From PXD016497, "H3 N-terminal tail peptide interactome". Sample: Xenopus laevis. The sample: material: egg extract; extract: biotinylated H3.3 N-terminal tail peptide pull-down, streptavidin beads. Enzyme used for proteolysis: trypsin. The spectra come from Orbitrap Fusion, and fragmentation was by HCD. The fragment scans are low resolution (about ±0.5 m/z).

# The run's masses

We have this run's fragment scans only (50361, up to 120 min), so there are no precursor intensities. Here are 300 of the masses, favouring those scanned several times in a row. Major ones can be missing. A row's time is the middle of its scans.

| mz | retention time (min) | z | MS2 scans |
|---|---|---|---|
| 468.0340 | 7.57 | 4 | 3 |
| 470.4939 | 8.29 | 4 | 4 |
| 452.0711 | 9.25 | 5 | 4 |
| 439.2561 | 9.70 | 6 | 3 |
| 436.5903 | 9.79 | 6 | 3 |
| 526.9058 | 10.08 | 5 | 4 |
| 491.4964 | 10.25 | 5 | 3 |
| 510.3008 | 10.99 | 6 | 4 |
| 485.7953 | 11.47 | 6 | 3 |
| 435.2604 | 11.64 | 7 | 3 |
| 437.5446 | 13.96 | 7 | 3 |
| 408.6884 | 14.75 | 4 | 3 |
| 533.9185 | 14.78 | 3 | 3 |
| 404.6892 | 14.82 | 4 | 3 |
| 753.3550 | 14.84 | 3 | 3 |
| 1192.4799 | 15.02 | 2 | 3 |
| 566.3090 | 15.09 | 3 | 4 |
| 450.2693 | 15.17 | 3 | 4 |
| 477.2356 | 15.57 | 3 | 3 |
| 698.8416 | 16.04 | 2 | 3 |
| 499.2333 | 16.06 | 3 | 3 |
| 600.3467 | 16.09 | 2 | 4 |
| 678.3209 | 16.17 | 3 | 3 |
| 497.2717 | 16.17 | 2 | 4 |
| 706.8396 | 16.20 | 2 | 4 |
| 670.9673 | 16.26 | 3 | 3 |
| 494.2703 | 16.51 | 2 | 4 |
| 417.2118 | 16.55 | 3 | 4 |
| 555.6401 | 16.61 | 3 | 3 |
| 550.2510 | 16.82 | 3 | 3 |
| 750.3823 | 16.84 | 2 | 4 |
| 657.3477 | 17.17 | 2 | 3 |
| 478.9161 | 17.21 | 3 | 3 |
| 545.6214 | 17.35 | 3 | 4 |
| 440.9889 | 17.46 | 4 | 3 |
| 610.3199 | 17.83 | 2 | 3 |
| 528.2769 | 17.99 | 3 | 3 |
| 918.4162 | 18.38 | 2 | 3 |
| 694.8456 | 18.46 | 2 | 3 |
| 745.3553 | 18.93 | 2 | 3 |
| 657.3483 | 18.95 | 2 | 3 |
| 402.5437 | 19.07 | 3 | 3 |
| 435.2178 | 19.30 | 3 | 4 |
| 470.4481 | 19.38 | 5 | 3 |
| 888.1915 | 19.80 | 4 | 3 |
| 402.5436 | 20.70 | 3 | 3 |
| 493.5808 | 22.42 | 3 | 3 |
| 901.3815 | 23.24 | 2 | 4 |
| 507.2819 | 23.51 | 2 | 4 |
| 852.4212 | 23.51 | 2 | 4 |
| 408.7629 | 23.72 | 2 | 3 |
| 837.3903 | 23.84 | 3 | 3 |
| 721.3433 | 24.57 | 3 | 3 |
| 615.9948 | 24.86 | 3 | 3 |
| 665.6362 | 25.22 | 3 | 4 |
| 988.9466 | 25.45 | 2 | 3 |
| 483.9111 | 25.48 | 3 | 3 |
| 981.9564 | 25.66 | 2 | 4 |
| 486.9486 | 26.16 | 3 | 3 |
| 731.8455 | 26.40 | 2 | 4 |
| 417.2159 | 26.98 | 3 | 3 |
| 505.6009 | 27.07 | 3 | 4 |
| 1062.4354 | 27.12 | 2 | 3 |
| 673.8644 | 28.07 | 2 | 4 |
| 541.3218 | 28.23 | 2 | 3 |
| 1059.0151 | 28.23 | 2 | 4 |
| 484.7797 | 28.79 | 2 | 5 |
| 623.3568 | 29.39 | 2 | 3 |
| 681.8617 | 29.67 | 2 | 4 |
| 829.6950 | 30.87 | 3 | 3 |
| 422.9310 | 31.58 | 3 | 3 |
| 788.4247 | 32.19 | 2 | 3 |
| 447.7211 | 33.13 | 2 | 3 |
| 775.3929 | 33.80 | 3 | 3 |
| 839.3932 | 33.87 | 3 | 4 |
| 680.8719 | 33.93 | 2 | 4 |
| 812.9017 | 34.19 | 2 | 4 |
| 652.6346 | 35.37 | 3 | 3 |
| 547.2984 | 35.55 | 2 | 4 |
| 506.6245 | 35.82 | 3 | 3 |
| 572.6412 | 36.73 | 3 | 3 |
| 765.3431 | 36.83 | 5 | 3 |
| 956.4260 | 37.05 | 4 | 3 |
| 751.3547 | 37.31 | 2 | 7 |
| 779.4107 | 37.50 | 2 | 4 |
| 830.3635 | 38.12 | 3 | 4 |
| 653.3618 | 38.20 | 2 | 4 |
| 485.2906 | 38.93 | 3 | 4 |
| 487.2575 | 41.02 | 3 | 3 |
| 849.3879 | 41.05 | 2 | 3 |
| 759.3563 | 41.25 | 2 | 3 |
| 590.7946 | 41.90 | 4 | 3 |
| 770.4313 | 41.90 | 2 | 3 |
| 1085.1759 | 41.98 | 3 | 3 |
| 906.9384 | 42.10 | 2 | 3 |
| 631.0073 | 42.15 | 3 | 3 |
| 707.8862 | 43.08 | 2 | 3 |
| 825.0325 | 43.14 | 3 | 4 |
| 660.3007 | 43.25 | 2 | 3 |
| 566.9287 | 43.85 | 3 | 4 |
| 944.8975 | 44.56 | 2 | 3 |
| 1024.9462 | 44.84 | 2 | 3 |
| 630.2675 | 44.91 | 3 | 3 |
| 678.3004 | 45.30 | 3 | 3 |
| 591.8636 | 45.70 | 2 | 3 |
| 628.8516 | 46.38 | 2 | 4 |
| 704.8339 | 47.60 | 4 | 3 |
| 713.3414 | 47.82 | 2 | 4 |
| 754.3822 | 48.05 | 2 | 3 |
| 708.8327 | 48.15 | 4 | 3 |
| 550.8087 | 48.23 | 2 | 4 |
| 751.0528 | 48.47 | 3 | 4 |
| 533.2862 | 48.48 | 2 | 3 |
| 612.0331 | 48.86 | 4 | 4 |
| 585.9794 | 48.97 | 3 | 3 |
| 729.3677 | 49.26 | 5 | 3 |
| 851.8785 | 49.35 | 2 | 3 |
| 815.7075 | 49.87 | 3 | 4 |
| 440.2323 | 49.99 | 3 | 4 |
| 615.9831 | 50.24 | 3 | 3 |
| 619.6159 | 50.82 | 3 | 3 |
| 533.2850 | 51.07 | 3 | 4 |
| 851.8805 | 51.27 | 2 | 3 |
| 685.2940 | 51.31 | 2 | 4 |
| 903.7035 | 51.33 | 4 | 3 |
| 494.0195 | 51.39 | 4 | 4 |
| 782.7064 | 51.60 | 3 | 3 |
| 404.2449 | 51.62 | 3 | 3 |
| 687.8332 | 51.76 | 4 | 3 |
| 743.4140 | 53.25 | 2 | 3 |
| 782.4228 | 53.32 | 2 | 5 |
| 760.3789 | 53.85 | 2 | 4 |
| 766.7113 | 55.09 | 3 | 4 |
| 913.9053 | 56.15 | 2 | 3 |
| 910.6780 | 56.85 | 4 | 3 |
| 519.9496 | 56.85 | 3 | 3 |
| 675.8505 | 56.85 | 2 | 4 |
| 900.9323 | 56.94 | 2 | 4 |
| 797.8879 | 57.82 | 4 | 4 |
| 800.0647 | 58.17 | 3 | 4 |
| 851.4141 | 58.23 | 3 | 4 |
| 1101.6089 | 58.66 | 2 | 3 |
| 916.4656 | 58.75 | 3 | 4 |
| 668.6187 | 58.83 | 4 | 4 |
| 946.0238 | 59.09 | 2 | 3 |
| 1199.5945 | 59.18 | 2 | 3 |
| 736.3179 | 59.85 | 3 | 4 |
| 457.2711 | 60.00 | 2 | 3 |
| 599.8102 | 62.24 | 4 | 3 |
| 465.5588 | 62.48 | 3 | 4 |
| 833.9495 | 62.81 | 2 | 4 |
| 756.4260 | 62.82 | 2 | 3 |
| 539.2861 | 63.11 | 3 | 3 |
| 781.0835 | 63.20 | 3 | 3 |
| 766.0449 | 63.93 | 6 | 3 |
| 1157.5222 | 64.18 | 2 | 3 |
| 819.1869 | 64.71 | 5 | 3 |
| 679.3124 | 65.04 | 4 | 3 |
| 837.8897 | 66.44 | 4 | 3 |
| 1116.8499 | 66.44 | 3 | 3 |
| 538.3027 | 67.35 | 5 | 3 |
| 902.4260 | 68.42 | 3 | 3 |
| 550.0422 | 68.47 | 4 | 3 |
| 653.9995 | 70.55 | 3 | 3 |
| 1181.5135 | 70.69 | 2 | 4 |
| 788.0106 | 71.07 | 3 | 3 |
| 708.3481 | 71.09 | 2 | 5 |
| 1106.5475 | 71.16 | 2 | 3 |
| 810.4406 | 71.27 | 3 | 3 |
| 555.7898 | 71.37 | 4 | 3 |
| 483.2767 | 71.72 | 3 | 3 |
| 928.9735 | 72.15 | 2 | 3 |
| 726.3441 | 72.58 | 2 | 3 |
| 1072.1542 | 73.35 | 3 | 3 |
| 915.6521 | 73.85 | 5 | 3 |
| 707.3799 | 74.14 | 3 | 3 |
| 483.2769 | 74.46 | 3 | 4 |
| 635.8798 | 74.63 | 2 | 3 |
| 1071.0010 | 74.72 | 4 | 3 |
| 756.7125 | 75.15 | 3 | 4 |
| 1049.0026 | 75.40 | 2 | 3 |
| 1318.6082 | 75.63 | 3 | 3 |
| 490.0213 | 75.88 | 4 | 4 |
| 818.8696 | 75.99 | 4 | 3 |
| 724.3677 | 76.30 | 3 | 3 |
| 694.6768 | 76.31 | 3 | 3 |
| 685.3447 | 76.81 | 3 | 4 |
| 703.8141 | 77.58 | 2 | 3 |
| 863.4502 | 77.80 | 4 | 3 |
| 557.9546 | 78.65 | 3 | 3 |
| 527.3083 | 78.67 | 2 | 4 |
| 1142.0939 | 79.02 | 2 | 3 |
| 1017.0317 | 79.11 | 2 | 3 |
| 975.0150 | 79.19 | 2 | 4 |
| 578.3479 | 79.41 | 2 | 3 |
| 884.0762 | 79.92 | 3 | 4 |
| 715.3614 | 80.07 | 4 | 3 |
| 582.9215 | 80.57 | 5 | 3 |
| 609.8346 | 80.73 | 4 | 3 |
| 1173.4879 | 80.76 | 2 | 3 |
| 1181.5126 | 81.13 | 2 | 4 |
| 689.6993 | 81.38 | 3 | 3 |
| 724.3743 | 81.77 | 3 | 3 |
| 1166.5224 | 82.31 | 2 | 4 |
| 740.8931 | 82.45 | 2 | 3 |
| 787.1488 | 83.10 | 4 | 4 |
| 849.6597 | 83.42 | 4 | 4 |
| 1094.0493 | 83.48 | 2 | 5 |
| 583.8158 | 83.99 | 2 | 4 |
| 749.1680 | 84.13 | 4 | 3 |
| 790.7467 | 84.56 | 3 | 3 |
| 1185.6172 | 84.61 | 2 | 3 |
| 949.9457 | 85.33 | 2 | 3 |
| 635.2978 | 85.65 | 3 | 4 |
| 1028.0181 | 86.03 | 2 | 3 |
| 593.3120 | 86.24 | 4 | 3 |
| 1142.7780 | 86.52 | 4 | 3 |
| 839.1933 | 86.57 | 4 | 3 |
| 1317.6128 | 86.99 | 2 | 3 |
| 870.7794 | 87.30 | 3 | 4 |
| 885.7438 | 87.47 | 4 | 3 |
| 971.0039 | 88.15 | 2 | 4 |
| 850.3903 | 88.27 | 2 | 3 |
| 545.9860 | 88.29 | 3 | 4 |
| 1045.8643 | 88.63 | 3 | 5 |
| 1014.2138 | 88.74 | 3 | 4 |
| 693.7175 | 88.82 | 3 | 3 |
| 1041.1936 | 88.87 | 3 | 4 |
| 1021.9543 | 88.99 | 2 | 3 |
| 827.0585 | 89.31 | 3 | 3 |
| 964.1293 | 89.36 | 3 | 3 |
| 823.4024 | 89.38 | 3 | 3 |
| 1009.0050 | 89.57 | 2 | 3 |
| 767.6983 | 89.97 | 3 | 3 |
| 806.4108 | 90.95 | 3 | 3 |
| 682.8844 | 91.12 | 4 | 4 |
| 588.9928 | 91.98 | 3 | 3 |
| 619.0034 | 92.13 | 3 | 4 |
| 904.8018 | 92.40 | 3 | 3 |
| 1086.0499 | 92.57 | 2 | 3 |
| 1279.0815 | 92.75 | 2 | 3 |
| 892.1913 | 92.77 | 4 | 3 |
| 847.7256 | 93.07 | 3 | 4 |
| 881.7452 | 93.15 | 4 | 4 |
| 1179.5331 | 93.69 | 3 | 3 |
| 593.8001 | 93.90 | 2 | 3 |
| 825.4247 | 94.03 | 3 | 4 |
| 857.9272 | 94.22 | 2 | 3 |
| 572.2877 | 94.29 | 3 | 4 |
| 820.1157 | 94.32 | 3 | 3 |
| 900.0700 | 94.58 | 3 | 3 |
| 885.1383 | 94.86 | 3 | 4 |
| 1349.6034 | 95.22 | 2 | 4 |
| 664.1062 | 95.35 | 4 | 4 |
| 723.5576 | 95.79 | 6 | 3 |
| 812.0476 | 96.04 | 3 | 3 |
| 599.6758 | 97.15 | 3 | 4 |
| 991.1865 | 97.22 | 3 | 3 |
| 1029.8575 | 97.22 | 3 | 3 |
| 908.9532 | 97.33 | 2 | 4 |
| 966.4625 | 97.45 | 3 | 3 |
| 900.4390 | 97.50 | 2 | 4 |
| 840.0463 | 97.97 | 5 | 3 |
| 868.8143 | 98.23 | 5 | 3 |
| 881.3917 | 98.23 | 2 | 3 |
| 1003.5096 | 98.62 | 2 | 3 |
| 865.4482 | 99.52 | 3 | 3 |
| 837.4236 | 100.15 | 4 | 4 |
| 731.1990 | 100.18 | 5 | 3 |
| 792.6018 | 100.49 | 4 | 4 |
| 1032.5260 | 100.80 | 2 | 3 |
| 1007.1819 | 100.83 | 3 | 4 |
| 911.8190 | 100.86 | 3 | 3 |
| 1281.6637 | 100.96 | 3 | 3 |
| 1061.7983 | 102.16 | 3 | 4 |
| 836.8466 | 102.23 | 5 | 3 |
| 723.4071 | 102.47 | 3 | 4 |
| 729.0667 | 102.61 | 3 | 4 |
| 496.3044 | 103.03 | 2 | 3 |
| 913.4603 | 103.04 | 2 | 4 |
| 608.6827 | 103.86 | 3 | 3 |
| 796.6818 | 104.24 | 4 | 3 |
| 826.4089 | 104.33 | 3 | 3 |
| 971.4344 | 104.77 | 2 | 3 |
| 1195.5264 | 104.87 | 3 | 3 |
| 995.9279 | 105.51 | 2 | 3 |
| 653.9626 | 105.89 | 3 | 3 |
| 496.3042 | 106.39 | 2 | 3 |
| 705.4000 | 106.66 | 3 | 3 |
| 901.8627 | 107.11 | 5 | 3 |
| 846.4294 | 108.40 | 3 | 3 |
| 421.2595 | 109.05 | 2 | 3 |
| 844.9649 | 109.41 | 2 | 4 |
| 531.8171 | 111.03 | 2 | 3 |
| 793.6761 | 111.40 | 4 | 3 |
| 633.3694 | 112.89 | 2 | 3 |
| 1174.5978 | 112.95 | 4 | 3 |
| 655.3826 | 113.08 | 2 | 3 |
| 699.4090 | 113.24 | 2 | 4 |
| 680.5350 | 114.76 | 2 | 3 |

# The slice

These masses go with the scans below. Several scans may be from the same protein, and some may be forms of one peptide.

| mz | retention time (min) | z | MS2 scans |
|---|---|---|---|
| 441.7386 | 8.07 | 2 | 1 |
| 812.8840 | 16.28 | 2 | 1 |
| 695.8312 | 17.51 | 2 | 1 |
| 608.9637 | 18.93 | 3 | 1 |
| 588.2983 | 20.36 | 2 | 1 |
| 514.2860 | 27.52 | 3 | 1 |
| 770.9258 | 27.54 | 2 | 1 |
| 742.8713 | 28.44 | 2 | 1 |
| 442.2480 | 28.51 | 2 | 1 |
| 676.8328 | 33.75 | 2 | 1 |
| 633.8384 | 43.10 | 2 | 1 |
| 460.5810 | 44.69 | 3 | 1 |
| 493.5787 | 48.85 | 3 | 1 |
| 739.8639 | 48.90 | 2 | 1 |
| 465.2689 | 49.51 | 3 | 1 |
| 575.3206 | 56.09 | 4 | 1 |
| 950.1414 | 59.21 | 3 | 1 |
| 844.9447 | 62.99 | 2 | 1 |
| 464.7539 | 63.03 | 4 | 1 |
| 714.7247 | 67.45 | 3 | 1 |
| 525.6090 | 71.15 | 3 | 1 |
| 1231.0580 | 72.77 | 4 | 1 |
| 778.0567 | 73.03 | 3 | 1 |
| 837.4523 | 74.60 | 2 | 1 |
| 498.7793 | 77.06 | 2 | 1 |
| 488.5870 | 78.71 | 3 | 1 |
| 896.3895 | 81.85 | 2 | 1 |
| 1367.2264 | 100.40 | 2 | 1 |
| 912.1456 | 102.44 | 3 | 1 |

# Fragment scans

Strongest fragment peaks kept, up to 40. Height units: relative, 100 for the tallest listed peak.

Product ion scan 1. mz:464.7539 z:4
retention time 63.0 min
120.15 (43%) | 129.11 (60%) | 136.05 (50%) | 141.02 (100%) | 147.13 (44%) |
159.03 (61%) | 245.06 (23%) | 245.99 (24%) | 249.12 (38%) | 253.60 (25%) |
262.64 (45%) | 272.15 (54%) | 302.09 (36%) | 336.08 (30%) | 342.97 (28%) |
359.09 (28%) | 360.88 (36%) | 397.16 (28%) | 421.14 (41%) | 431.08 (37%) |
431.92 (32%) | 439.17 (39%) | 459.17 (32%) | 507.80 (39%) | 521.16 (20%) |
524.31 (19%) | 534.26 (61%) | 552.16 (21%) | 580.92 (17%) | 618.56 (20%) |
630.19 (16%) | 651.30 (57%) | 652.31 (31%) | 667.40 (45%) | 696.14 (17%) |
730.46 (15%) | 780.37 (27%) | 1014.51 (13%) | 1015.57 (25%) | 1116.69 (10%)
What each peak is: 147.13: y1 +K, 667.40: y6, 780.37: y7 +I, 459.17: y8++ +H, 1014.51: y9 +P, 507.80: y9++, 651.30: y11++ +WT, 129.11: y1-H2O, 272.15: a2, 397.16: y3 or b3, 730.46: b13++ or y13++, 159.03: immonium W
Call: IWPGTWTPHIGNVHLK [99%]

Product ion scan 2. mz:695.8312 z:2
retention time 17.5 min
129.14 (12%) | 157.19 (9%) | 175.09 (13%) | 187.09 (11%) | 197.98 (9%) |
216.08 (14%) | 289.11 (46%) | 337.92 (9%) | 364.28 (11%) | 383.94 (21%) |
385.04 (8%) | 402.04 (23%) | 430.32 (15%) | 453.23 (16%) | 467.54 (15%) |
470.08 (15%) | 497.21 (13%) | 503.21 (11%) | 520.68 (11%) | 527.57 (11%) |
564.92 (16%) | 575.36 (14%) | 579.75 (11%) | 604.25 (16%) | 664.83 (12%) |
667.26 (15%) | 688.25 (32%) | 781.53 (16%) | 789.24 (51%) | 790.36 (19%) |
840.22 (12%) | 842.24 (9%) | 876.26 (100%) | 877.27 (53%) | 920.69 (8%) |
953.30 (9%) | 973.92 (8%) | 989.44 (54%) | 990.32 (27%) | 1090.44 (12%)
What each peak is: 175.09: y1 +R, 289.11: y2 +N, 503.21: y4 +VD, 688.25: y6 +GQ, 789.24: y7 +T, 876.26: y8 +S, 989.44: y9 +L, 1090.44: y10 +T, 187.09: b2 +AD, 402.04: b4 +NT, 497.21: b5-H2O, 790.36: y7 13C, 877.27: y8 13C, 990.32: y9 13C
Call: ADNTLSTGQVDNR [99%]

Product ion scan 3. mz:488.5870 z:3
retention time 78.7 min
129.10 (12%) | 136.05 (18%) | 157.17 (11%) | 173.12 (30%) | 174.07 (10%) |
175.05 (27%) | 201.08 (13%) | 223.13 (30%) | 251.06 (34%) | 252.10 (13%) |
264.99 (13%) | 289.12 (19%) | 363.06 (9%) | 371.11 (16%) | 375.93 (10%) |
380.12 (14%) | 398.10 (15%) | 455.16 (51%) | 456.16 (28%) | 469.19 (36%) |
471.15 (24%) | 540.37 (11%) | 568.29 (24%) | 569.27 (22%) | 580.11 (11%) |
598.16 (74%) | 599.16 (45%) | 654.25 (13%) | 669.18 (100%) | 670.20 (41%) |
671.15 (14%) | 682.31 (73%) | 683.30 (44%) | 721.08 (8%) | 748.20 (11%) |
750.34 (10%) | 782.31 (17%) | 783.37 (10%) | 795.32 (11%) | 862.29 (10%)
What each peak is: 175.05: y1 +R, 469.19: y3 +YM, 598.16: y4 +E, 669.18: y5 +A, 782.31: y6 +I, 251.06: b2 +HI, 455.16: b4 +FG, 568.29: b5 +L, 682.31: b6 +N, 795.32: b7 +I, 380.12: b3-H2O, 223.13: a2, 398.10: b3 or b7++, 580.11: b10++ or y4-H2O, 136.05: immonium Y, 670.20: y5 13C, 783.37: y6 13C
Call: HIFGLNIAEYMR [99%]

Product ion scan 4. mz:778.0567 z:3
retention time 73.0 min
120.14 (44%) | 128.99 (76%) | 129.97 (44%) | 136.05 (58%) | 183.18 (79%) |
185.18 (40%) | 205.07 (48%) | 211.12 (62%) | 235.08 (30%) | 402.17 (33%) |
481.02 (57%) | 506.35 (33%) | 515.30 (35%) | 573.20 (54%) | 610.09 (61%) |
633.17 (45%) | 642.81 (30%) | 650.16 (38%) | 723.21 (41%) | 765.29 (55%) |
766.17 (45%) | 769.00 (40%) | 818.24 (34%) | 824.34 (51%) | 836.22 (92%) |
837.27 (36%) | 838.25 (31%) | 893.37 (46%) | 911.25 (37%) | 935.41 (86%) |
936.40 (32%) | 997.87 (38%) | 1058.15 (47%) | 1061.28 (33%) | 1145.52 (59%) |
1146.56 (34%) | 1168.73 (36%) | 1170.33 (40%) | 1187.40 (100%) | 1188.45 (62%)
What each peak is: 205.07: y2 +SV, 650.16: y6, 765.29: y7 +D, 836.22: y8 +A, 935.41: y9 +V, 1145.52: y11 +PL, 573.20: y11++, 481.02: b4, 610.09: b5 +E, 723.21: b6 +L, 824.34: b7 +T, 911.25: b8 +S, 1187.40: b10 +FE, 642.81: b11++ +P, 120.14: immonium F, 837.27: y8 13C, 936.40: y9 13C, 1146.56: y11 13C, 1188.45: b10 13C
Call: LTHEELTSFEPLVADSKETSV [99%]

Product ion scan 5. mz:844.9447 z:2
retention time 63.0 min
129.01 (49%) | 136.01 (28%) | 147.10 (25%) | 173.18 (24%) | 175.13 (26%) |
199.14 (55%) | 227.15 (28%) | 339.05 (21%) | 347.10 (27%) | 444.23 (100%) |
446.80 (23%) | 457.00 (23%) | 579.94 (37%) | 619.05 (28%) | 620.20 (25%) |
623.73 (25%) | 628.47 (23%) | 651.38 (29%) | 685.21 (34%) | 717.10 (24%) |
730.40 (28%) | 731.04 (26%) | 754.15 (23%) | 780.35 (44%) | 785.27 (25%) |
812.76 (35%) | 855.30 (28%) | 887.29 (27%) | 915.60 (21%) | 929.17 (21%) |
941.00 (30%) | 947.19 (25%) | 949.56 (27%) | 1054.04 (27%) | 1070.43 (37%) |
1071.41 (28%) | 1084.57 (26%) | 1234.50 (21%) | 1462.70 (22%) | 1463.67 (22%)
What each peak is: 147.10: y1 +K, 347.10: y3 +AE, 444.23: y4 +P, 628.47: y6 +AL, 685.21: y7 +G, 855.30: y9 +AV, 1070.43: y11 +SQ, 1462.70: y14 +DNY, 227.15: b2 +LI, 619.05: b5 +DNY, 129.01: y1-H2O, 887.29: b8-H2O, 199.14: a2, 136.01: immonium Y, 1071.41: y11 13C, 1463.67: y14 13C
Call: LIDNYSQAVGALPAEK [99%]

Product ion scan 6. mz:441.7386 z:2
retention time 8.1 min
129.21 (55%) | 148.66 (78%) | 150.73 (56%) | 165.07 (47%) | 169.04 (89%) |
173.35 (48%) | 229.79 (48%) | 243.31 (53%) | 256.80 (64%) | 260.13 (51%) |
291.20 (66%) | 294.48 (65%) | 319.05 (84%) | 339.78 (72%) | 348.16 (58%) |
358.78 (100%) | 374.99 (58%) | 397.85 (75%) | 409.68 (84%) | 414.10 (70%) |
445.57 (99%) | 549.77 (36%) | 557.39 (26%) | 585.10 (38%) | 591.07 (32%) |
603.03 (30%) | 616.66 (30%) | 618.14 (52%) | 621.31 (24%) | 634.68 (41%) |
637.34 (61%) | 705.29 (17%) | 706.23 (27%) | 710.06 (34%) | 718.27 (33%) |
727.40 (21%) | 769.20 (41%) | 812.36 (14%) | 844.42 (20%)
What each peak is: no assignments
Call: no peptide assigned

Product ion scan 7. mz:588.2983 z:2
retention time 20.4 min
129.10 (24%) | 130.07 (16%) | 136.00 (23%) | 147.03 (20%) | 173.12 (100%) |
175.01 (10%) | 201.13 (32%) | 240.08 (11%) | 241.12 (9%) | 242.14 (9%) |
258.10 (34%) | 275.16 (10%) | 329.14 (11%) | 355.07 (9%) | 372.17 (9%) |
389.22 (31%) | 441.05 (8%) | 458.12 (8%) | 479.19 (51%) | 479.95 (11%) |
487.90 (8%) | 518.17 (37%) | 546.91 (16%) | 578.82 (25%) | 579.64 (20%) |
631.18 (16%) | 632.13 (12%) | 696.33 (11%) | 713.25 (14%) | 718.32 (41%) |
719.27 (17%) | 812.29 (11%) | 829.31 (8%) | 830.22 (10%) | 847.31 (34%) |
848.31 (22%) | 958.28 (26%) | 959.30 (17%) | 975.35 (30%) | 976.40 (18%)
What each peak is: 147.03: y1 +K, 275.16: y2 +Q, 389.22: y3 +N, 518.17: y4 +E, 631.18: y5 +L, 718.32: y6 +S, 847.31: y7 +E, 975.35: y8 +Q, 201.13: b2 +SL, 329.14: b3 +Q, 458.12: b4 +E, 129.10: y1-H2O, 258.10: y2-NH3, 372.17: y3-NH3, 829.31: y7-H2O, 479.19: y8-H2O++, 441.05: b4-NH3, 173.12: a2, 719.27: y6 13C, 848.31: y7 13C, 976.40: y8 13C
Call: SLQESLENQK [99%]

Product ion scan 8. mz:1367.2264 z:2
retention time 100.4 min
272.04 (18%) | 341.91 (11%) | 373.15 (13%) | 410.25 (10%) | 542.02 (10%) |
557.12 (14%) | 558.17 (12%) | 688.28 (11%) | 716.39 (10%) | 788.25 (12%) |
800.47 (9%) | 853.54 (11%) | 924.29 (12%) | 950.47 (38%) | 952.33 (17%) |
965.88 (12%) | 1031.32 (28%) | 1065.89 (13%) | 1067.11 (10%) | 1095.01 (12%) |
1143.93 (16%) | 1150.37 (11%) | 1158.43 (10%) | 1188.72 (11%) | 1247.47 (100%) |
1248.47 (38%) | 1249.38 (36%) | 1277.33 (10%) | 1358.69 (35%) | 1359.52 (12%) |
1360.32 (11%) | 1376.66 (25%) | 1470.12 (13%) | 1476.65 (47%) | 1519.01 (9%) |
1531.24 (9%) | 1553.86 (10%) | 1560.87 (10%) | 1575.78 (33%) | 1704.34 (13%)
What each peak is: 272.04: y2 +PR, 373.15: y3 +T, 950.47: y8, 1247.47: y11 +PTV, 1476.65: y13 +TQ, 1575.78: y14 +V, 788.25: y14++, 965.88: y17++ +NLQ, 1065.89: y19++ +LS, 1095.01: y20++ +G, 716.39: b7, 1158.43: b11, 688.28: y12++ or a7, 1248.47: y11 13C
Call: LLDFGGLSNLQVTQPTVGMNFKTPR [99%]

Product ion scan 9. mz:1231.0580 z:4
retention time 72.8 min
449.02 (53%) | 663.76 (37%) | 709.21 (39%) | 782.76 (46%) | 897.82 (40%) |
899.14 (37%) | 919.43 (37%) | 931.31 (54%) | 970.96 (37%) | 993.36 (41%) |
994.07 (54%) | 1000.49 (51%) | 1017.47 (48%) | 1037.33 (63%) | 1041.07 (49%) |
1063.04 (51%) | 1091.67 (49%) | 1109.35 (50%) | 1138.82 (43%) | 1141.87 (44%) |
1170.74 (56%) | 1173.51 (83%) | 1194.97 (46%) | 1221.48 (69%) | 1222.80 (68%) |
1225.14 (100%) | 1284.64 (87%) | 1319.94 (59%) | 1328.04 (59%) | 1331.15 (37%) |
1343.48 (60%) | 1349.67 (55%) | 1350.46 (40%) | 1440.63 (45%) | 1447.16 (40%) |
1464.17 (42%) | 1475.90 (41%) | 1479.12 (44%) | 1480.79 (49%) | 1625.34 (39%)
What each peak is: no assignments
Call: unknown

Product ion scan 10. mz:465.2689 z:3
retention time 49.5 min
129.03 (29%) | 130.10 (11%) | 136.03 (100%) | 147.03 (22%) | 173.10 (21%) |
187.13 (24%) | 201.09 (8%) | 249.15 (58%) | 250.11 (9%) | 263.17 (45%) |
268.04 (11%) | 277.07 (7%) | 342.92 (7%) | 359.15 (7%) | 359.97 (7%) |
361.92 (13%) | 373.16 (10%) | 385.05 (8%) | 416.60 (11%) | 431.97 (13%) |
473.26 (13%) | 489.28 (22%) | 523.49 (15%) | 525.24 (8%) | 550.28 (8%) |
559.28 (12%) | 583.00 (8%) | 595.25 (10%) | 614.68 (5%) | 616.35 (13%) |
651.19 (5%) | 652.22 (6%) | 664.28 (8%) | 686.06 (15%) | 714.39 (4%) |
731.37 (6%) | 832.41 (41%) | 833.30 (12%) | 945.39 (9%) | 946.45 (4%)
What each peak is: 147.03: y1 +K, 373.16: y3 +LL, 187.13: y3++, 616.35: y5 +KD, 731.37: y6 +D, 832.41: y7 +T, 416.60: y7++, 945.39: y8 +I, 473.26: y8++, 277.07: b2 +YI, 129.03: y1-H2O, 714.39: y6-NH3, 550.28: y10-H2O++, 249.15: a2, 136.03: immonium Y, 833.30: y7 13C, 946.45: y8 13C
Call: YIATITDKDLLK [99%]

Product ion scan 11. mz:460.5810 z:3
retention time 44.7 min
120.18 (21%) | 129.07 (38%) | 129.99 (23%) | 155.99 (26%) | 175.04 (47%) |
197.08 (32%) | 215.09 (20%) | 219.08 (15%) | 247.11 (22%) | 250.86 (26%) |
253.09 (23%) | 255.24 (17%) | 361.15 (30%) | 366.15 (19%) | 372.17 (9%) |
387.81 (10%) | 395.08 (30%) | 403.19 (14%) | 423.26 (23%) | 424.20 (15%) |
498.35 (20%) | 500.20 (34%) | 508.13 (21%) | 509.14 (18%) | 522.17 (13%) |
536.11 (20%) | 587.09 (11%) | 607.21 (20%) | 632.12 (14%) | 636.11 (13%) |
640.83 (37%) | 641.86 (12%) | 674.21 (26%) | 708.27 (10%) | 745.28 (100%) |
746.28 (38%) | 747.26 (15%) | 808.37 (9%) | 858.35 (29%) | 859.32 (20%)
What each peak is: 175.04: y1 +R, 403.19: y3 +LD, 500.20: y4 +P, 587.09: y5 +S, 674.21: y6 +S, 745.28: y7 +A, 858.35: y8 +I, 498.35: y9++ +H, 640.83: y12++ +GLD, 522.17: b5, 129.07: a2, 746.28: y7 13C, 859.32: y8 13C
Call: VGLDHIASSPLDR [99%]

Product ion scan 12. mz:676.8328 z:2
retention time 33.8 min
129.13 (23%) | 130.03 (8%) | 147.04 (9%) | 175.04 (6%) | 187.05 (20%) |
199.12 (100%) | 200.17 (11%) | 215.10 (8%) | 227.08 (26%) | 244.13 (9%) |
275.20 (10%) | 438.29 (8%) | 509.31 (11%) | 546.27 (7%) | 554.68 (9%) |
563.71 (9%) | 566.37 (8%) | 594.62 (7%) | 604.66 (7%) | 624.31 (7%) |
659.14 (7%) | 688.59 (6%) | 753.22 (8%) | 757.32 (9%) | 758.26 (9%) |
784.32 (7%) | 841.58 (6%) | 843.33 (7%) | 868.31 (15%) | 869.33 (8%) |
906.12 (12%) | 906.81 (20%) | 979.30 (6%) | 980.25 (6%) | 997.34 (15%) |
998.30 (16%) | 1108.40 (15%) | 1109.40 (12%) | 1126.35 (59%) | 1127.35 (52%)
What each peak is: 147.04: y1 +K, 275.20: y2 +K, 438.29: y3 +Y, 509.31: y4 +A, 624.31: y5 +D, 753.22: y6 +E, 868.31: y7 +D, 997.34: y8 +E, 1126.35: y9 +E, 563.71: y9++, 227.08: b2 +LI, 979.30: y8-H2O, 980.25: y8-NH3, 1108.40: y9-H2O, 554.68: y9-H2O++, 199.12: a2, 869.33: y7 13C, 1109.40: y9-H2O 13C, 1127.35: y9 13C
Call: LIEEDEDAYKK [99%]

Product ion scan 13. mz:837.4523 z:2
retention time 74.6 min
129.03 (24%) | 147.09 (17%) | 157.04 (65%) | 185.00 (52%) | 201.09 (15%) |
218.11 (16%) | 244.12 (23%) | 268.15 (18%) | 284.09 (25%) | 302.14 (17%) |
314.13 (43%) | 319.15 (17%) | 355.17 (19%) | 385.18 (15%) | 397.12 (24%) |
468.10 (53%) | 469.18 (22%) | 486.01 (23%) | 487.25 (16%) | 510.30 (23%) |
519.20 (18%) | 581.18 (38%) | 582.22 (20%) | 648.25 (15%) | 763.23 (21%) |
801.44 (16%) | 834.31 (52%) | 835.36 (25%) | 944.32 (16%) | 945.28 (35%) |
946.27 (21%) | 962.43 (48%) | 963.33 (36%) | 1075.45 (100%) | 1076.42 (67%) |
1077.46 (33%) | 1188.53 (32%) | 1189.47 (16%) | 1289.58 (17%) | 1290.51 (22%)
What each peak is: 147.09: y1 +K, 218.11: y2 +A, 319.15: y3 +T, 519.20: y5 +SL, 648.25: y6 +E, 763.23: y7 +D, 834.31: y8 +A, 962.43: y9 +Q, 1075.45: y10 +L, 1188.53: y11 +I, 1289.58: y12 +T, 185.00: b2 +AI, 314.13: b3 +E, 385.18: b4 +A, 486.01: b5 +T, 129.03: y1-H2O, 201.09: y2-NH3, 302.14: y3-NH3, 944.32: y9-H2O, 468.10: b5-H2O, 581.18: b6-H2O, 157.04: a2, 469.18: b5-H2O 13C, 835.36: y8 13C, 963.33: y9 13C, 1076.42: y10 13C, 1189.47: y11 13C
Call: AIEATILQADESLTAK [99%]

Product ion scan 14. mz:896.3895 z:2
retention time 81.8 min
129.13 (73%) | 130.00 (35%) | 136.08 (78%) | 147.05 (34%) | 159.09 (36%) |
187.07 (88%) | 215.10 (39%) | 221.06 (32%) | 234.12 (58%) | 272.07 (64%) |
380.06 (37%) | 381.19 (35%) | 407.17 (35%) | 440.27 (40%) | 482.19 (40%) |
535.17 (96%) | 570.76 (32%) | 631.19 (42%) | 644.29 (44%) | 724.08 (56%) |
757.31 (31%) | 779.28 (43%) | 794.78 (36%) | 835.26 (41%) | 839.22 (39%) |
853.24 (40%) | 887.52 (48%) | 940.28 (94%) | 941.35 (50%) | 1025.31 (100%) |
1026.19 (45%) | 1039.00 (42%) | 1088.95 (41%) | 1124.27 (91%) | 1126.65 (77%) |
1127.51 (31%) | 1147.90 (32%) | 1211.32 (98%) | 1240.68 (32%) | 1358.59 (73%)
What each peak is: 147.05: y1 +K, 234.12: y2 +S, 482.19: y4 +TF, 724.08: y6 +EL, 839.22: y7 +D, 940.28: y8 +T, 1126.65: y9 +W, 1240.68: y10 +N, 221.06: b2 +YG, 129.13: y1-H2O, 887.52: parent-H2O++, 159.09: immonium W, 941.35: y8 13C, 1127.51: y9 13C
Call: YGTDDNWTDELTFSK [99%]

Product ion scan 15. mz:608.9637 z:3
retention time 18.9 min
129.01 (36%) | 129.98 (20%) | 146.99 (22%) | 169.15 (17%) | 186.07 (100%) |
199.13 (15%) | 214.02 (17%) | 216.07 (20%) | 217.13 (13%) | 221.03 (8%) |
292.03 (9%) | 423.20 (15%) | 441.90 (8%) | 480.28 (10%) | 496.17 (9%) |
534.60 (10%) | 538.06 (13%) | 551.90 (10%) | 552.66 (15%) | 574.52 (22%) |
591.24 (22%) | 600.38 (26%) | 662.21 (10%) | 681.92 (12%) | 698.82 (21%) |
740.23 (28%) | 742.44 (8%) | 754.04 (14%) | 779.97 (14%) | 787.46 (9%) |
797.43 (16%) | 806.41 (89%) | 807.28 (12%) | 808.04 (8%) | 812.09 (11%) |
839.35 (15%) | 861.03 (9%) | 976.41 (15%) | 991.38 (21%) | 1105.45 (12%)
What each peak is: 146.99: y1 +K, 423.20: y3 +FE, 740.23: y6 +TSE, 839.35: y7 +V, 976.41: y8 +H, 1105.45: y9 +E, 698.82: y11++ +YK, 806.41: y13++ +SQ, 538.06: y13+++, 214.02: b2 +NV, 129.01: y1-H2O, 797.43: y13-H2O++, 186.07: a2
Call: NVSQYKEHVTSEFEK [99%]

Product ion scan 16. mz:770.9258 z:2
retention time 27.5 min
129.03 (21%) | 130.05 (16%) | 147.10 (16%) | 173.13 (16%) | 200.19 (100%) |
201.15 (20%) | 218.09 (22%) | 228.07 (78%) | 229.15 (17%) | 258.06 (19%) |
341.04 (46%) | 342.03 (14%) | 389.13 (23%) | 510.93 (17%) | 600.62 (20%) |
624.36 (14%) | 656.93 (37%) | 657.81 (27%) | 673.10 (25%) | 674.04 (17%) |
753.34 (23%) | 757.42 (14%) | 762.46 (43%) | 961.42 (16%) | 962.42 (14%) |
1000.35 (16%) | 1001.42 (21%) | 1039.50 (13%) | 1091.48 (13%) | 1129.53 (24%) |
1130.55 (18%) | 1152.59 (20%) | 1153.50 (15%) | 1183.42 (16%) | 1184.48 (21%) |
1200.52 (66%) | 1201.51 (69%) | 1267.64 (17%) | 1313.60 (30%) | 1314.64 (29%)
What each peak is: 147.10: y1 +K, 389.13: y3 +NQ, 757.42: y6 +RVI, 1000.35: y8 +NE, 1129.53: y9 +E, 1200.52: y10 +A, 1313.60: y11 +I, 228.07: b2 +NL, 341.04: b3 +I, 1039.50: b9, 1152.59: b10 +I, 129.03: y1-H2O, 258.06: y2-NH3, 200.19: a2, 1130.55: y9 13C, 1153.50: b10 13C, 1314.64: y11 13C
Call: NLIAENERVINQK [99%]

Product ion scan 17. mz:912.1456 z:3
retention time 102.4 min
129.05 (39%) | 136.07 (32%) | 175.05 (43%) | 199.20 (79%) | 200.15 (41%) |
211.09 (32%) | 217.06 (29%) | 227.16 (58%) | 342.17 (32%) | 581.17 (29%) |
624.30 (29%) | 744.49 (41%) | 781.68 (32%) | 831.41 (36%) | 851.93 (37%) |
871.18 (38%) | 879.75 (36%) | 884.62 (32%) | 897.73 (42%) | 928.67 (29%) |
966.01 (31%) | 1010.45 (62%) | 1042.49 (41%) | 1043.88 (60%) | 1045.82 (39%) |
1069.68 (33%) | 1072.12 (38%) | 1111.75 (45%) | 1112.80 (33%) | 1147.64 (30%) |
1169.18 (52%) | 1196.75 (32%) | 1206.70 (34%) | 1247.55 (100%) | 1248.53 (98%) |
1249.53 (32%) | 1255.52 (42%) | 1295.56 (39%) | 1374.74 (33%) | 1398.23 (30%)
What each peak is: 175.05: y1 +R, 1247.55: y11, 624.30: y11++, 1010.45: y18++, 227.16: b2 +LL, 342.17: b3 +D, 744.49: b14++, 1043.88: b20++, 199.20: a2, 1248.53: y11 13C
Call: LLDFGGLSN(deam)LQVTQPTVGMNFKTPR [25%]; alternatively LLDFGGLSNLQVTQ(deam)PTVGMNFKTPR [25%]; alternatively LLDFGGLSNLQ(deam)VTQPTVGMNFKTPR [25%]

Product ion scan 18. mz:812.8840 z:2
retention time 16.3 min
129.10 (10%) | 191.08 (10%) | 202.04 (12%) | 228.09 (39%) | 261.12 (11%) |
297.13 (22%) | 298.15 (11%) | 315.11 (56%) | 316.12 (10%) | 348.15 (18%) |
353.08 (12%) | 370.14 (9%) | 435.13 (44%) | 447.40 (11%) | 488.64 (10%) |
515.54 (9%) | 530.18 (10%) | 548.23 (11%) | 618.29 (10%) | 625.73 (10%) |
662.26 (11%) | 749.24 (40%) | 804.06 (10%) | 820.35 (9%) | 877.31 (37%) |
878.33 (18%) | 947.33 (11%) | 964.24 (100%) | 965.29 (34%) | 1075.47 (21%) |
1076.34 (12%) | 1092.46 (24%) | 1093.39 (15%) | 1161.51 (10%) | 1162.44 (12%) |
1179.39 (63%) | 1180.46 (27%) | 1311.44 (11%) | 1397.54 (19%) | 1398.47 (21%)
What each peak is: 261.12: y2 +NK, 348.15: y3 +S, 435.13: y4 +S, 548.23: y5 +L, 662.26: y6 +N, 749.24: y7 +S, 820.35: y8 +A, 877.31: y9 +G, 964.24: y10 +S, 1092.46: y11 +Q, 1179.39: y12 +S, 1397.54: y14 +SM, 228.09: b2 +LN, 315.11: b3 +S, 129.10: y1-H2O, 530.18: y5-H2O, 947.33: y10-NH3, 1075.47: y11-NH3, 1161.51: y12-H2O, 297.13: b3-H2O, 1162.44: y12-NH3 or a12, 804.06: parent-H2O++, 878.33: y9 13C, 965.29: y10 13C, 1076.34: y11-NH3 13C, 1093.39: y11 13C, 1180.46: y12 13C
Call: LNSMSQSGASNLSSNK [99%]

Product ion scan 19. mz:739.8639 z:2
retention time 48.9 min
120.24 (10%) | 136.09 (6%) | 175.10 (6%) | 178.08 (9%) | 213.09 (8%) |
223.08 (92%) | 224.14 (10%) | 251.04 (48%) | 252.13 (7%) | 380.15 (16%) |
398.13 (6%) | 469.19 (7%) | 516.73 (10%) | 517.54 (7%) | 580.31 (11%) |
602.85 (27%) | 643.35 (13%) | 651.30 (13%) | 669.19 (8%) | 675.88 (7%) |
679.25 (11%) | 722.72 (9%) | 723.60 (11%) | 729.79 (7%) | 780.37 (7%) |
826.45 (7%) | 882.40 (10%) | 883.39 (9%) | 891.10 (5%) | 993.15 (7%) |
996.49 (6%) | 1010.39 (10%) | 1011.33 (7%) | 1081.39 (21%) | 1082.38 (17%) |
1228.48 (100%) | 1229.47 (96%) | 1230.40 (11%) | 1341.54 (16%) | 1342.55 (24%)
What each peak is: 175.10: y1 +R, 669.19: y5, 882.40: y7 +NV, 1081.39: y9 +AQ, 1228.48: y10 +F, 1341.54: y11 +I, 251.04: b2 +HI, 398.13: b3 +F, 380.15: b3-H2O, 580.31: b5-NH3, 223.08: a2, 1010.39: y8 or b9, 136.09: immonium Y, 1082.38: y9 13C, 1229.47: y10 13C
Call: HIFAQNVAEYMR [99%]

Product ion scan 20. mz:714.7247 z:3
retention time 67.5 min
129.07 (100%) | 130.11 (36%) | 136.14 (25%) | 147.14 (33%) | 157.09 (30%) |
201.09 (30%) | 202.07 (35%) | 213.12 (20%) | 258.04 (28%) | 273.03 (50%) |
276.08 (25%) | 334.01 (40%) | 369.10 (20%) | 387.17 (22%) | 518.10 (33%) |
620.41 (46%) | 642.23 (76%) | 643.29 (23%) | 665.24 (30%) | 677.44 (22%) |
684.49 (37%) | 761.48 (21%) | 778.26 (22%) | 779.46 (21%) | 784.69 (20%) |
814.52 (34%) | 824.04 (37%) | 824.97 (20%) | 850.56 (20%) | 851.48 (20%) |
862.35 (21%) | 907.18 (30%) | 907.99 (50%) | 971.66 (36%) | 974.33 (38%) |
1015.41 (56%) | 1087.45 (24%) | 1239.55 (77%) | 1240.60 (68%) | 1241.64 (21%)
What each peak is: 147.14: y1 +K, 276.08: y2 +E, 518.10: y4 +LE, 665.24: y5 +F, 778.26: y6 +L, 1239.55: y11, 620.41: y11++, 684.49: y12++ +K, 814.52: y14++ +FL, 907.99: y16++ +GE, 971.66: y17++ +Q, 1015.41: y18++ +S, 201.09: b2 +IS, 129.07: y1-H2O, 387.17: y3-H2O, 369.10: b4-NH3, 258.04: y2-H2O or b5++, 1240.60: y11 13C
Call: ISQGEFLKPGGHILFLEEK [99%]

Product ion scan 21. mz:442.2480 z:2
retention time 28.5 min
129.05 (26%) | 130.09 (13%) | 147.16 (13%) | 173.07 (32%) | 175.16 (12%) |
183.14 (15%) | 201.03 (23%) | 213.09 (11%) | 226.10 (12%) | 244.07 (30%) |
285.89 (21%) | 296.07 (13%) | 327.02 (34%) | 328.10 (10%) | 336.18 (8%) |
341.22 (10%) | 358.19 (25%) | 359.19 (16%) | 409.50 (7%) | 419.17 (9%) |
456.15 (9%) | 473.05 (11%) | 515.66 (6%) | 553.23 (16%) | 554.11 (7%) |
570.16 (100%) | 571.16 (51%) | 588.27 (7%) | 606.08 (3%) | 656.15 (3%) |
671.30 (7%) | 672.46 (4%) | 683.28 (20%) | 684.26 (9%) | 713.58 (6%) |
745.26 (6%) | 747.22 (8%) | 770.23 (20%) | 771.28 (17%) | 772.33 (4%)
What each peak is: 147.16: y1 +K, 244.07: y2 +P, 358.19: y3 +N, 473.05: y4 +D, 570.16: y5 +P, 683.28: y6 +L, 770.23: y7 +S, 201.03: b2 +LS, 129.05: y1-H2O, 226.10: y2-H2O, 456.15: y4-NH3, 553.23: y5-NH3, 183.14: b2-H2O, 296.07: b3-H2O, 173.07: a2, 285.89: y5++ or a3, 554.11: y5-NH3 13C, 571.16: y5 13C, 684.26: y6 13C
Call: LSLPDNPK [99%]

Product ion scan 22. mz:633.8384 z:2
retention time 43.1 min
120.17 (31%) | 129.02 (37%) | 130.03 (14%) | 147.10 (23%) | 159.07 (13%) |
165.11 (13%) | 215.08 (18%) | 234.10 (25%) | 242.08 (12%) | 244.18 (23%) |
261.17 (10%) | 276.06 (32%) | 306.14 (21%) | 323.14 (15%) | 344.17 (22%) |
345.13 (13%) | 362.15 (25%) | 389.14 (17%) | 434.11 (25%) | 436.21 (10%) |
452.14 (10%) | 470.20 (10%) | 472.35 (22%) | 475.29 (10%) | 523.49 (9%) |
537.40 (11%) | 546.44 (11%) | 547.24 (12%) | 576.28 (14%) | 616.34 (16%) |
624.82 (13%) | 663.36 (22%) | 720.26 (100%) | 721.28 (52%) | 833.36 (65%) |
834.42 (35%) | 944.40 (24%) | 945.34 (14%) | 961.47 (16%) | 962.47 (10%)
What each peak is: 147.10: y1 +K, 234.10: y2 +S, 362.15: y3 +Q, 475.29: y4 +I, 576.28: y5 +T, 663.36: y6 +S, 720.26: y7 +G, 833.36: y8 +L, 961.47: y9 +Q, 159.07: b2 +TG, 306.14: b3 +F, 434.11: b4 +Q, 547.24: b5 +L, 129.02: y1-H2O, 344.17: y3-H2O, 624.82: parent-H2O++, 120.17: immonium F, 721.28: y7 13C, 834.42: y8 13C, 962.47: y9 13C
Call: TGFQLGSTIQSK [99%]

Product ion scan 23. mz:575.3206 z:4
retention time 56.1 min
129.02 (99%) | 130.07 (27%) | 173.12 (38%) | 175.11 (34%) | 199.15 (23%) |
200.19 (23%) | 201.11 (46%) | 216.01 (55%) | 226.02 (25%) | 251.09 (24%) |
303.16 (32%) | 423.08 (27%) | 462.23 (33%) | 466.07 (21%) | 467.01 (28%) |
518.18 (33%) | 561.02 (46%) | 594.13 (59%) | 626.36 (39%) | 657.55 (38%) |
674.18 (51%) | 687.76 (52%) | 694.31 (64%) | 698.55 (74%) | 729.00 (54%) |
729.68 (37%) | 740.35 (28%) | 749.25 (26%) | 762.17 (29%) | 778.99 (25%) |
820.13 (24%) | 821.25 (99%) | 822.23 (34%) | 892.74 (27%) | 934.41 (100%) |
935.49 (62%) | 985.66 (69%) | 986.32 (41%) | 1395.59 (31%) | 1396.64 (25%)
Against scan 20, this peptide measures about 156.10 Da heavier. The peaks in common include that scan's b2. Shifted by that mass: that scan's y1 to 303.16 (y2 here), y4 to 674.18 (y5 here), y5 to 821.25 (y6 here), y6 to 934.41 (y7 here), y11 to 1395.59 (y12 here).
What each peak is: 175.11: y1 +R, 303.16: y2 +K, 561.02: y4 +EE, 674.18: y5 +L, 821.25: y6 +F, 934.41: y7 +L, 1395.59: y12, 698.55: y12++, 466.07: y12+++, 762.17: y13++ +K, 892.74: y15++ +FL, 985.66: y17++ +GE, 657.55: y17+++, 729.00: y19+++ +SQ, 201.11: b2 +IS, 626.36: b12++, 173.12: a2, 822.23: y6 13C, 935.49: y7 13C, 1396.64: y12 13C
Call: ISQGEFLKPGGHILFLEEKR [99%]

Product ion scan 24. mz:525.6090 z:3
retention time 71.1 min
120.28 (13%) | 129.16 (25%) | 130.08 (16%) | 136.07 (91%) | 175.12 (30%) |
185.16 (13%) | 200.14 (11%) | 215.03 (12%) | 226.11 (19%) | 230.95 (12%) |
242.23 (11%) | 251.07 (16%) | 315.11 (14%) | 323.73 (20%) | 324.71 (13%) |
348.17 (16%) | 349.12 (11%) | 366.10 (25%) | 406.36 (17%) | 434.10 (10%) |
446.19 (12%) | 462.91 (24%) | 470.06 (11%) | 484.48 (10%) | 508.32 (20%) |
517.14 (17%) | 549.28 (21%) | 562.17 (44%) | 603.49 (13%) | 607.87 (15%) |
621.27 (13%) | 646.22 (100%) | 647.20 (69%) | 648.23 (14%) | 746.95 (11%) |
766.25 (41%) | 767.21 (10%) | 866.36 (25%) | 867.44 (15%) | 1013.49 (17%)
What each peak is: 175.12: y1 +R, 549.28: y4 +QFV, 646.22: y5 +P, 323.73: y5++, 866.36: y7 +GY, 434.10: y7++, 1013.49: y8 +F, 251.07: b2 +HL, 366.10: b3 +D, 562.17: b5 +PV, 766.25: b7 +FG, 348.17: b3-H2O, 136.07: immonium Y, 767.21: b7 13C, 867.44: y7 13C
Call: HLDPVFGYPQFVR [99%]

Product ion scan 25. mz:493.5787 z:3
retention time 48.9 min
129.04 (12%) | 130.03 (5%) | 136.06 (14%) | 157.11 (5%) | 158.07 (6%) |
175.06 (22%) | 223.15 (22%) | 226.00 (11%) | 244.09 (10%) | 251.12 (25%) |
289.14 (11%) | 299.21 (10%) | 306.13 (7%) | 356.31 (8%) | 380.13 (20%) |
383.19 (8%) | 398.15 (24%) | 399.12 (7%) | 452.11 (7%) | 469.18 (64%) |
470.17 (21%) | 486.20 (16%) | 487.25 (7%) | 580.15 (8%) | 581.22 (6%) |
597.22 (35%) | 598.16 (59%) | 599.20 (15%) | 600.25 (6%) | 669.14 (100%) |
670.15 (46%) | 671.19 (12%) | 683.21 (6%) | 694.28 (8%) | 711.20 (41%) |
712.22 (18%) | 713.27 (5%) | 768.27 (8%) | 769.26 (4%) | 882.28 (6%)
The same neutral mass as scan 19, at another charge and at about the same time. Recurring here: that scan's b2, b3, y1, y5 and y7.
What each peak is: 175.06: y1 +R, 306.13: y2 +M, 598.16: y4 +EY, 669.14: y5 +A, 768.27: y6 +V, 882.28: y7 +N, 251.12: b2 +HI, 398.15: b3 +F, 597.22: b5 +AQ, 299.21: b5++, 711.20: b6 +N, 356.31: b6++, 157.11: y1-H2O, 158.07: y1-NH3, 289.14: y2-NH3, 452.11: y3-NH3, 380.13: b3-H2O, 694.28: b6-NH3, 223.15: a2, 469.18: y3 or b4, 136.06: immonium Y, 399.12: b3 13C, 599.20: y4 13C, 670.15: y5 13C, 712.22: b6 13C, 769.26: y6 13C
Call: HIFAQNVAEYMR [99%]

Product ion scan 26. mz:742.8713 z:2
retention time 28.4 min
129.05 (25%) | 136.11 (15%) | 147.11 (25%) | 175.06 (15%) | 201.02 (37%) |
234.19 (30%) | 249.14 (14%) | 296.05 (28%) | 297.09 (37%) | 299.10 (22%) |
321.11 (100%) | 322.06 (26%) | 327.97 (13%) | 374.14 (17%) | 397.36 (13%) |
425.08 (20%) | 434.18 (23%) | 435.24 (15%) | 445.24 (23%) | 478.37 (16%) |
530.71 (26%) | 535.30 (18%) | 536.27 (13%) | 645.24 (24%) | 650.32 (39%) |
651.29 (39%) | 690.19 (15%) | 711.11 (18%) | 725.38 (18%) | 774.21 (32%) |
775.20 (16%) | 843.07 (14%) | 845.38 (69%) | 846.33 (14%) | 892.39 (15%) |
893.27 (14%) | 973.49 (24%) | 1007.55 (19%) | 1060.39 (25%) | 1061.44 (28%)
What each peak is: 175.06: y1 +R, 374.14: y3 +AK, 445.24: y4 +A, 645.24: y6 +AE, 774.21: y7 +E, 845.38: y8 +A, 973.49: y9 +Q, 1060.39: y10 +S, 530.71: y10++, 296.05: b3 +(pyro)-QIA, 425.08: b4 +E, 711.11: b7 +SQA, 775.20: y7 13C, 846.33: y8 13C
Call: (pyro)-QIAESQAEAEAAKR [99%]

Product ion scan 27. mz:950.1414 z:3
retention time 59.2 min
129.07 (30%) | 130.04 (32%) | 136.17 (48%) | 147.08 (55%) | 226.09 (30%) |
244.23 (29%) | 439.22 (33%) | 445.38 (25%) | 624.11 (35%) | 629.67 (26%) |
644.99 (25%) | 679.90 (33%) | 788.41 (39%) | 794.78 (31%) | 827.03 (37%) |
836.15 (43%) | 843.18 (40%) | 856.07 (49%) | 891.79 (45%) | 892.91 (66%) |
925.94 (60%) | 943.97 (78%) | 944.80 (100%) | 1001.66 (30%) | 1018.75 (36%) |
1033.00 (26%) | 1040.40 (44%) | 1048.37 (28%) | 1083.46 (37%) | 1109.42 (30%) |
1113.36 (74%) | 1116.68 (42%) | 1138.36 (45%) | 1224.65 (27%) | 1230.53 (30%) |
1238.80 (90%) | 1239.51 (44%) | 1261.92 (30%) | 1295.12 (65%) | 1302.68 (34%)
What each peak is: 147.08: y1 +K, 1230.53: y10, 856.07: y15++, 1048.37: y19++, 1113.36: y20++ +E, 892.91: y24+++, 624.11: b6, 1138.36: b11, 1116.68: b21++, 1295.12: b24++ +EDI, 129.07: y1-H2O, 644.99: b13-H2O++, 244.23: b3 or b5++, 1238.80: y22++ or b23++
Call: ATAENHEQAADPAIQALESRQEDILK [90%]

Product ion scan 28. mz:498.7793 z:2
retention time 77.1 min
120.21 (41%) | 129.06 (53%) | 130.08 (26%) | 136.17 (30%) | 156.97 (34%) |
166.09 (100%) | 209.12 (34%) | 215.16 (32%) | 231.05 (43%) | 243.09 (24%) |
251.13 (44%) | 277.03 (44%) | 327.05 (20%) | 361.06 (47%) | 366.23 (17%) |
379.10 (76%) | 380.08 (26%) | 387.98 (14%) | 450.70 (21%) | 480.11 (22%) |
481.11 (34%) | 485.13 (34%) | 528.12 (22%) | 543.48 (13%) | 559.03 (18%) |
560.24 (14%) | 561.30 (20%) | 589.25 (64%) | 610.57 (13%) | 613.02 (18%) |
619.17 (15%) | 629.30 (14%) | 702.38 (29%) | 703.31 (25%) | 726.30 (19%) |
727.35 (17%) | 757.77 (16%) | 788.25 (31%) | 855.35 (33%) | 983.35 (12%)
What each peak is: 166.09: y1 +F, 251.13: b2 +HL, 379.10: b3 +Q, 589.25: b5 +PL, 702.38: b6 +L, 277.03: y2-H2O, 361.06: b3-H2O, 561.30: a5, 120.21: immonium F, 380.08: b3 13C
Call: HLQPLLEF [99%]

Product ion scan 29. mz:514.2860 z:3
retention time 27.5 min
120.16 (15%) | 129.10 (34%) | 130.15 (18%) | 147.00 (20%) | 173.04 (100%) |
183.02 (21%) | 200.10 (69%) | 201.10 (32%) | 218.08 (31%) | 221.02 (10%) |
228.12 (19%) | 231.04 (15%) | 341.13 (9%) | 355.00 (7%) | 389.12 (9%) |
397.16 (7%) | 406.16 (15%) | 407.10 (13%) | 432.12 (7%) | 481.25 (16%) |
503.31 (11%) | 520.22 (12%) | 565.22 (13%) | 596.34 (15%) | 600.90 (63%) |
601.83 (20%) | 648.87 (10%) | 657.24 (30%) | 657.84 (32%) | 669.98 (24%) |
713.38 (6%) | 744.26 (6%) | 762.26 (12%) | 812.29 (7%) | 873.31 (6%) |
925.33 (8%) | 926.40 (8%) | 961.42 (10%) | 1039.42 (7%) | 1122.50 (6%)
The same neutral mass as scan 16, in a different charge state and at about the same time. The peaks in common include that scan's b2, b3, b9, y1 and y3.
What each peak is: 147.00: y1 +K, 389.12: y3 +NQ, 565.22: y9++, 600.90: y10++ +A, 657.84: y11++ +I, 228.12: b2 +NL, 341.13: b3 +I, 1039.42: b9, 520.22: b9++, 129.10: y1-H2O, 200.10: a2
Call: NLIAENERVINQK [99%]

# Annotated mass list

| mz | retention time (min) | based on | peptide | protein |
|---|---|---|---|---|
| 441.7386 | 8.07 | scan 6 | not assigned | - |
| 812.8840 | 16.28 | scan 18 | LNSMSQSGASNLSSNK | Ankyrin repeat and KH domain-containing protein 1 isoform X1 (A0A1L8GXE6) |
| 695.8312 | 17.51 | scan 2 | ADNTLSTGQVDNR | Ankyrin repeat and KH domain-containing protein 1 isoform X1 (A0A1L8GXE6) |
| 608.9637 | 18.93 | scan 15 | NVSQYKEHVTSEFEK | Nuclear factor 7, ovary (Q91431) |
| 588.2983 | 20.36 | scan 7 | SLQESLENQK | GB1/RHD3-type G domain-containing protein (Q6DCG7) |
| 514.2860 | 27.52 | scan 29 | NLIAENERVINQK | GB1/RHD3-type G domain-containing protein (Q6DCG7) |
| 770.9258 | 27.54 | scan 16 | NLIAENERVINQK | GB1/RHD3-type G domain-containing protein (Q6DCG7) |
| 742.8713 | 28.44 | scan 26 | (pyro)-QIAESQAEAEAAKR | GB1/RHD3-type G domain-containing protein (Q6DCG7) |
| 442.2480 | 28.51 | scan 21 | LSLPDNPK | Nuclear factor 7, ovary (Q91431) |
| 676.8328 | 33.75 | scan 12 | LIEEDEDAYKK | a variant or close relative of rpl5-a |
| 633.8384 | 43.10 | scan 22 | TGFQLGSTIQSK | GB1/RHD3-type G domain-containing protein (Q6DCG7) |
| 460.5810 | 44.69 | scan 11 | VGLDHIASSPLDR | hnrnpm.L |
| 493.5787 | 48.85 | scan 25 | HIFAQNVAEYMR | rpl5-a |
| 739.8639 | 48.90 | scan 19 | HIFAQNVAEYMR | rpl5-a |
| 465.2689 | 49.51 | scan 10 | YIATITDKDLLK | Ankyrin repeat and KH domain-containing protein 1 isoform X1 (A0A1L8GXE6) |
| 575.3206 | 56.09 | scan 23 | ISQGEFLKPGGHILFLEEKR | GB1/RHD3-type G domain-containing protein (Q6DCG7) |
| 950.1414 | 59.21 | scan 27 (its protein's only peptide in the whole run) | ATAENHEQAADPAIQALESRQEDILK | aimp2.S (rests on one peptide) |
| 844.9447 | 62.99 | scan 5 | LIDNYSQAVGALPAEK | ttk.S |
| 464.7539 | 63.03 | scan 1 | IWPGTWTPHIGNVHLK | Ankyrin repeat and KH domain-containing protein 1 isoform X1 (A0A1L8GXE6) |
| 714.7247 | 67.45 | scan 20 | ISQGEFLKPGGHILFLEEK | GB1/RHD3-type G domain-containing protein (Q6DCG7) |
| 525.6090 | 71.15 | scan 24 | HLDPVFGYPQFVR | Ribonuclease (Q6GNJ4) |
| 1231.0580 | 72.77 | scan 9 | not assigned | - |
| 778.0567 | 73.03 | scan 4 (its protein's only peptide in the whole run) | LTHEELTSFEPLVADSKETSV | mapk12.S (rests on one peptide) |
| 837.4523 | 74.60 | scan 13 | AIEATILQADESLTAK | GB1/RHD3-type G domain-containing protein (Q6DCG7) |
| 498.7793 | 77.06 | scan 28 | HLQPLLEF | Ribonuclease (Q6GNJ4) |
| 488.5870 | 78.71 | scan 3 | HIFGLNIAEYMR | a variant or close relative of rpl5-a |
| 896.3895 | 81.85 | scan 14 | YGTDDNWTDELTFSK | ttk.S |
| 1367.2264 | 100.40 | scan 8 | LLDFGGLSNLQVTQPTVGMNFKTPR | Small ribosomal subunit protein eS17 (A0A974HR99) |
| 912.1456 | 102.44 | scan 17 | LLDFGGLSN(deam)LQVTQPTVGMNFKTPR (only a guess) | Small ribosomal subunit protein eS17 (A0A974HR99), if the peptide is right |

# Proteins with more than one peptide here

- Scans 1, 2, 10 and 18: 4 peptides of Ankyrin repeat and KH domain-containing protein 1 isoform X1 (LOC108710905, A0A1L8GXE6). These scans cover residues 177-189, 1358-1369, 1740-1755 and 2471-2486 of its 2489 residues.
- Scans 3, 12, 19 and 25: 3 peptides of Large ribosomal subunit protein uL18A (rpl5-a, P15125) or of its close relatives.
- Scans 5 and 14: 2 peptides of Dual specificity protein kinase TTK (ttk.S, Q98T92). These scans cover residues 27-41 and 88-103 of its 882 residues.
- Scans 7, 13, 16, 20, 22, 23, 26 and 29: 7 peptides of GB1/RHD3-type G domain-containing protein (Q6DCG7). These scans cover residues 64-75, 422-441, 470-485, 488-501, 512-521 and 541-553 of its 587 residues.
- Scans 15 and 21: 2 peptides of Nuclear factor 7, ovary (Q91431). These scans cover residues 303-317 and 462-469 of its 610 residues.
- Scans 24 and 28: 2 peptides of Ribonuclease (LOC443655, Q6GNJ4). These scans cover residues 227-239 and 298-305 of its 305 residues.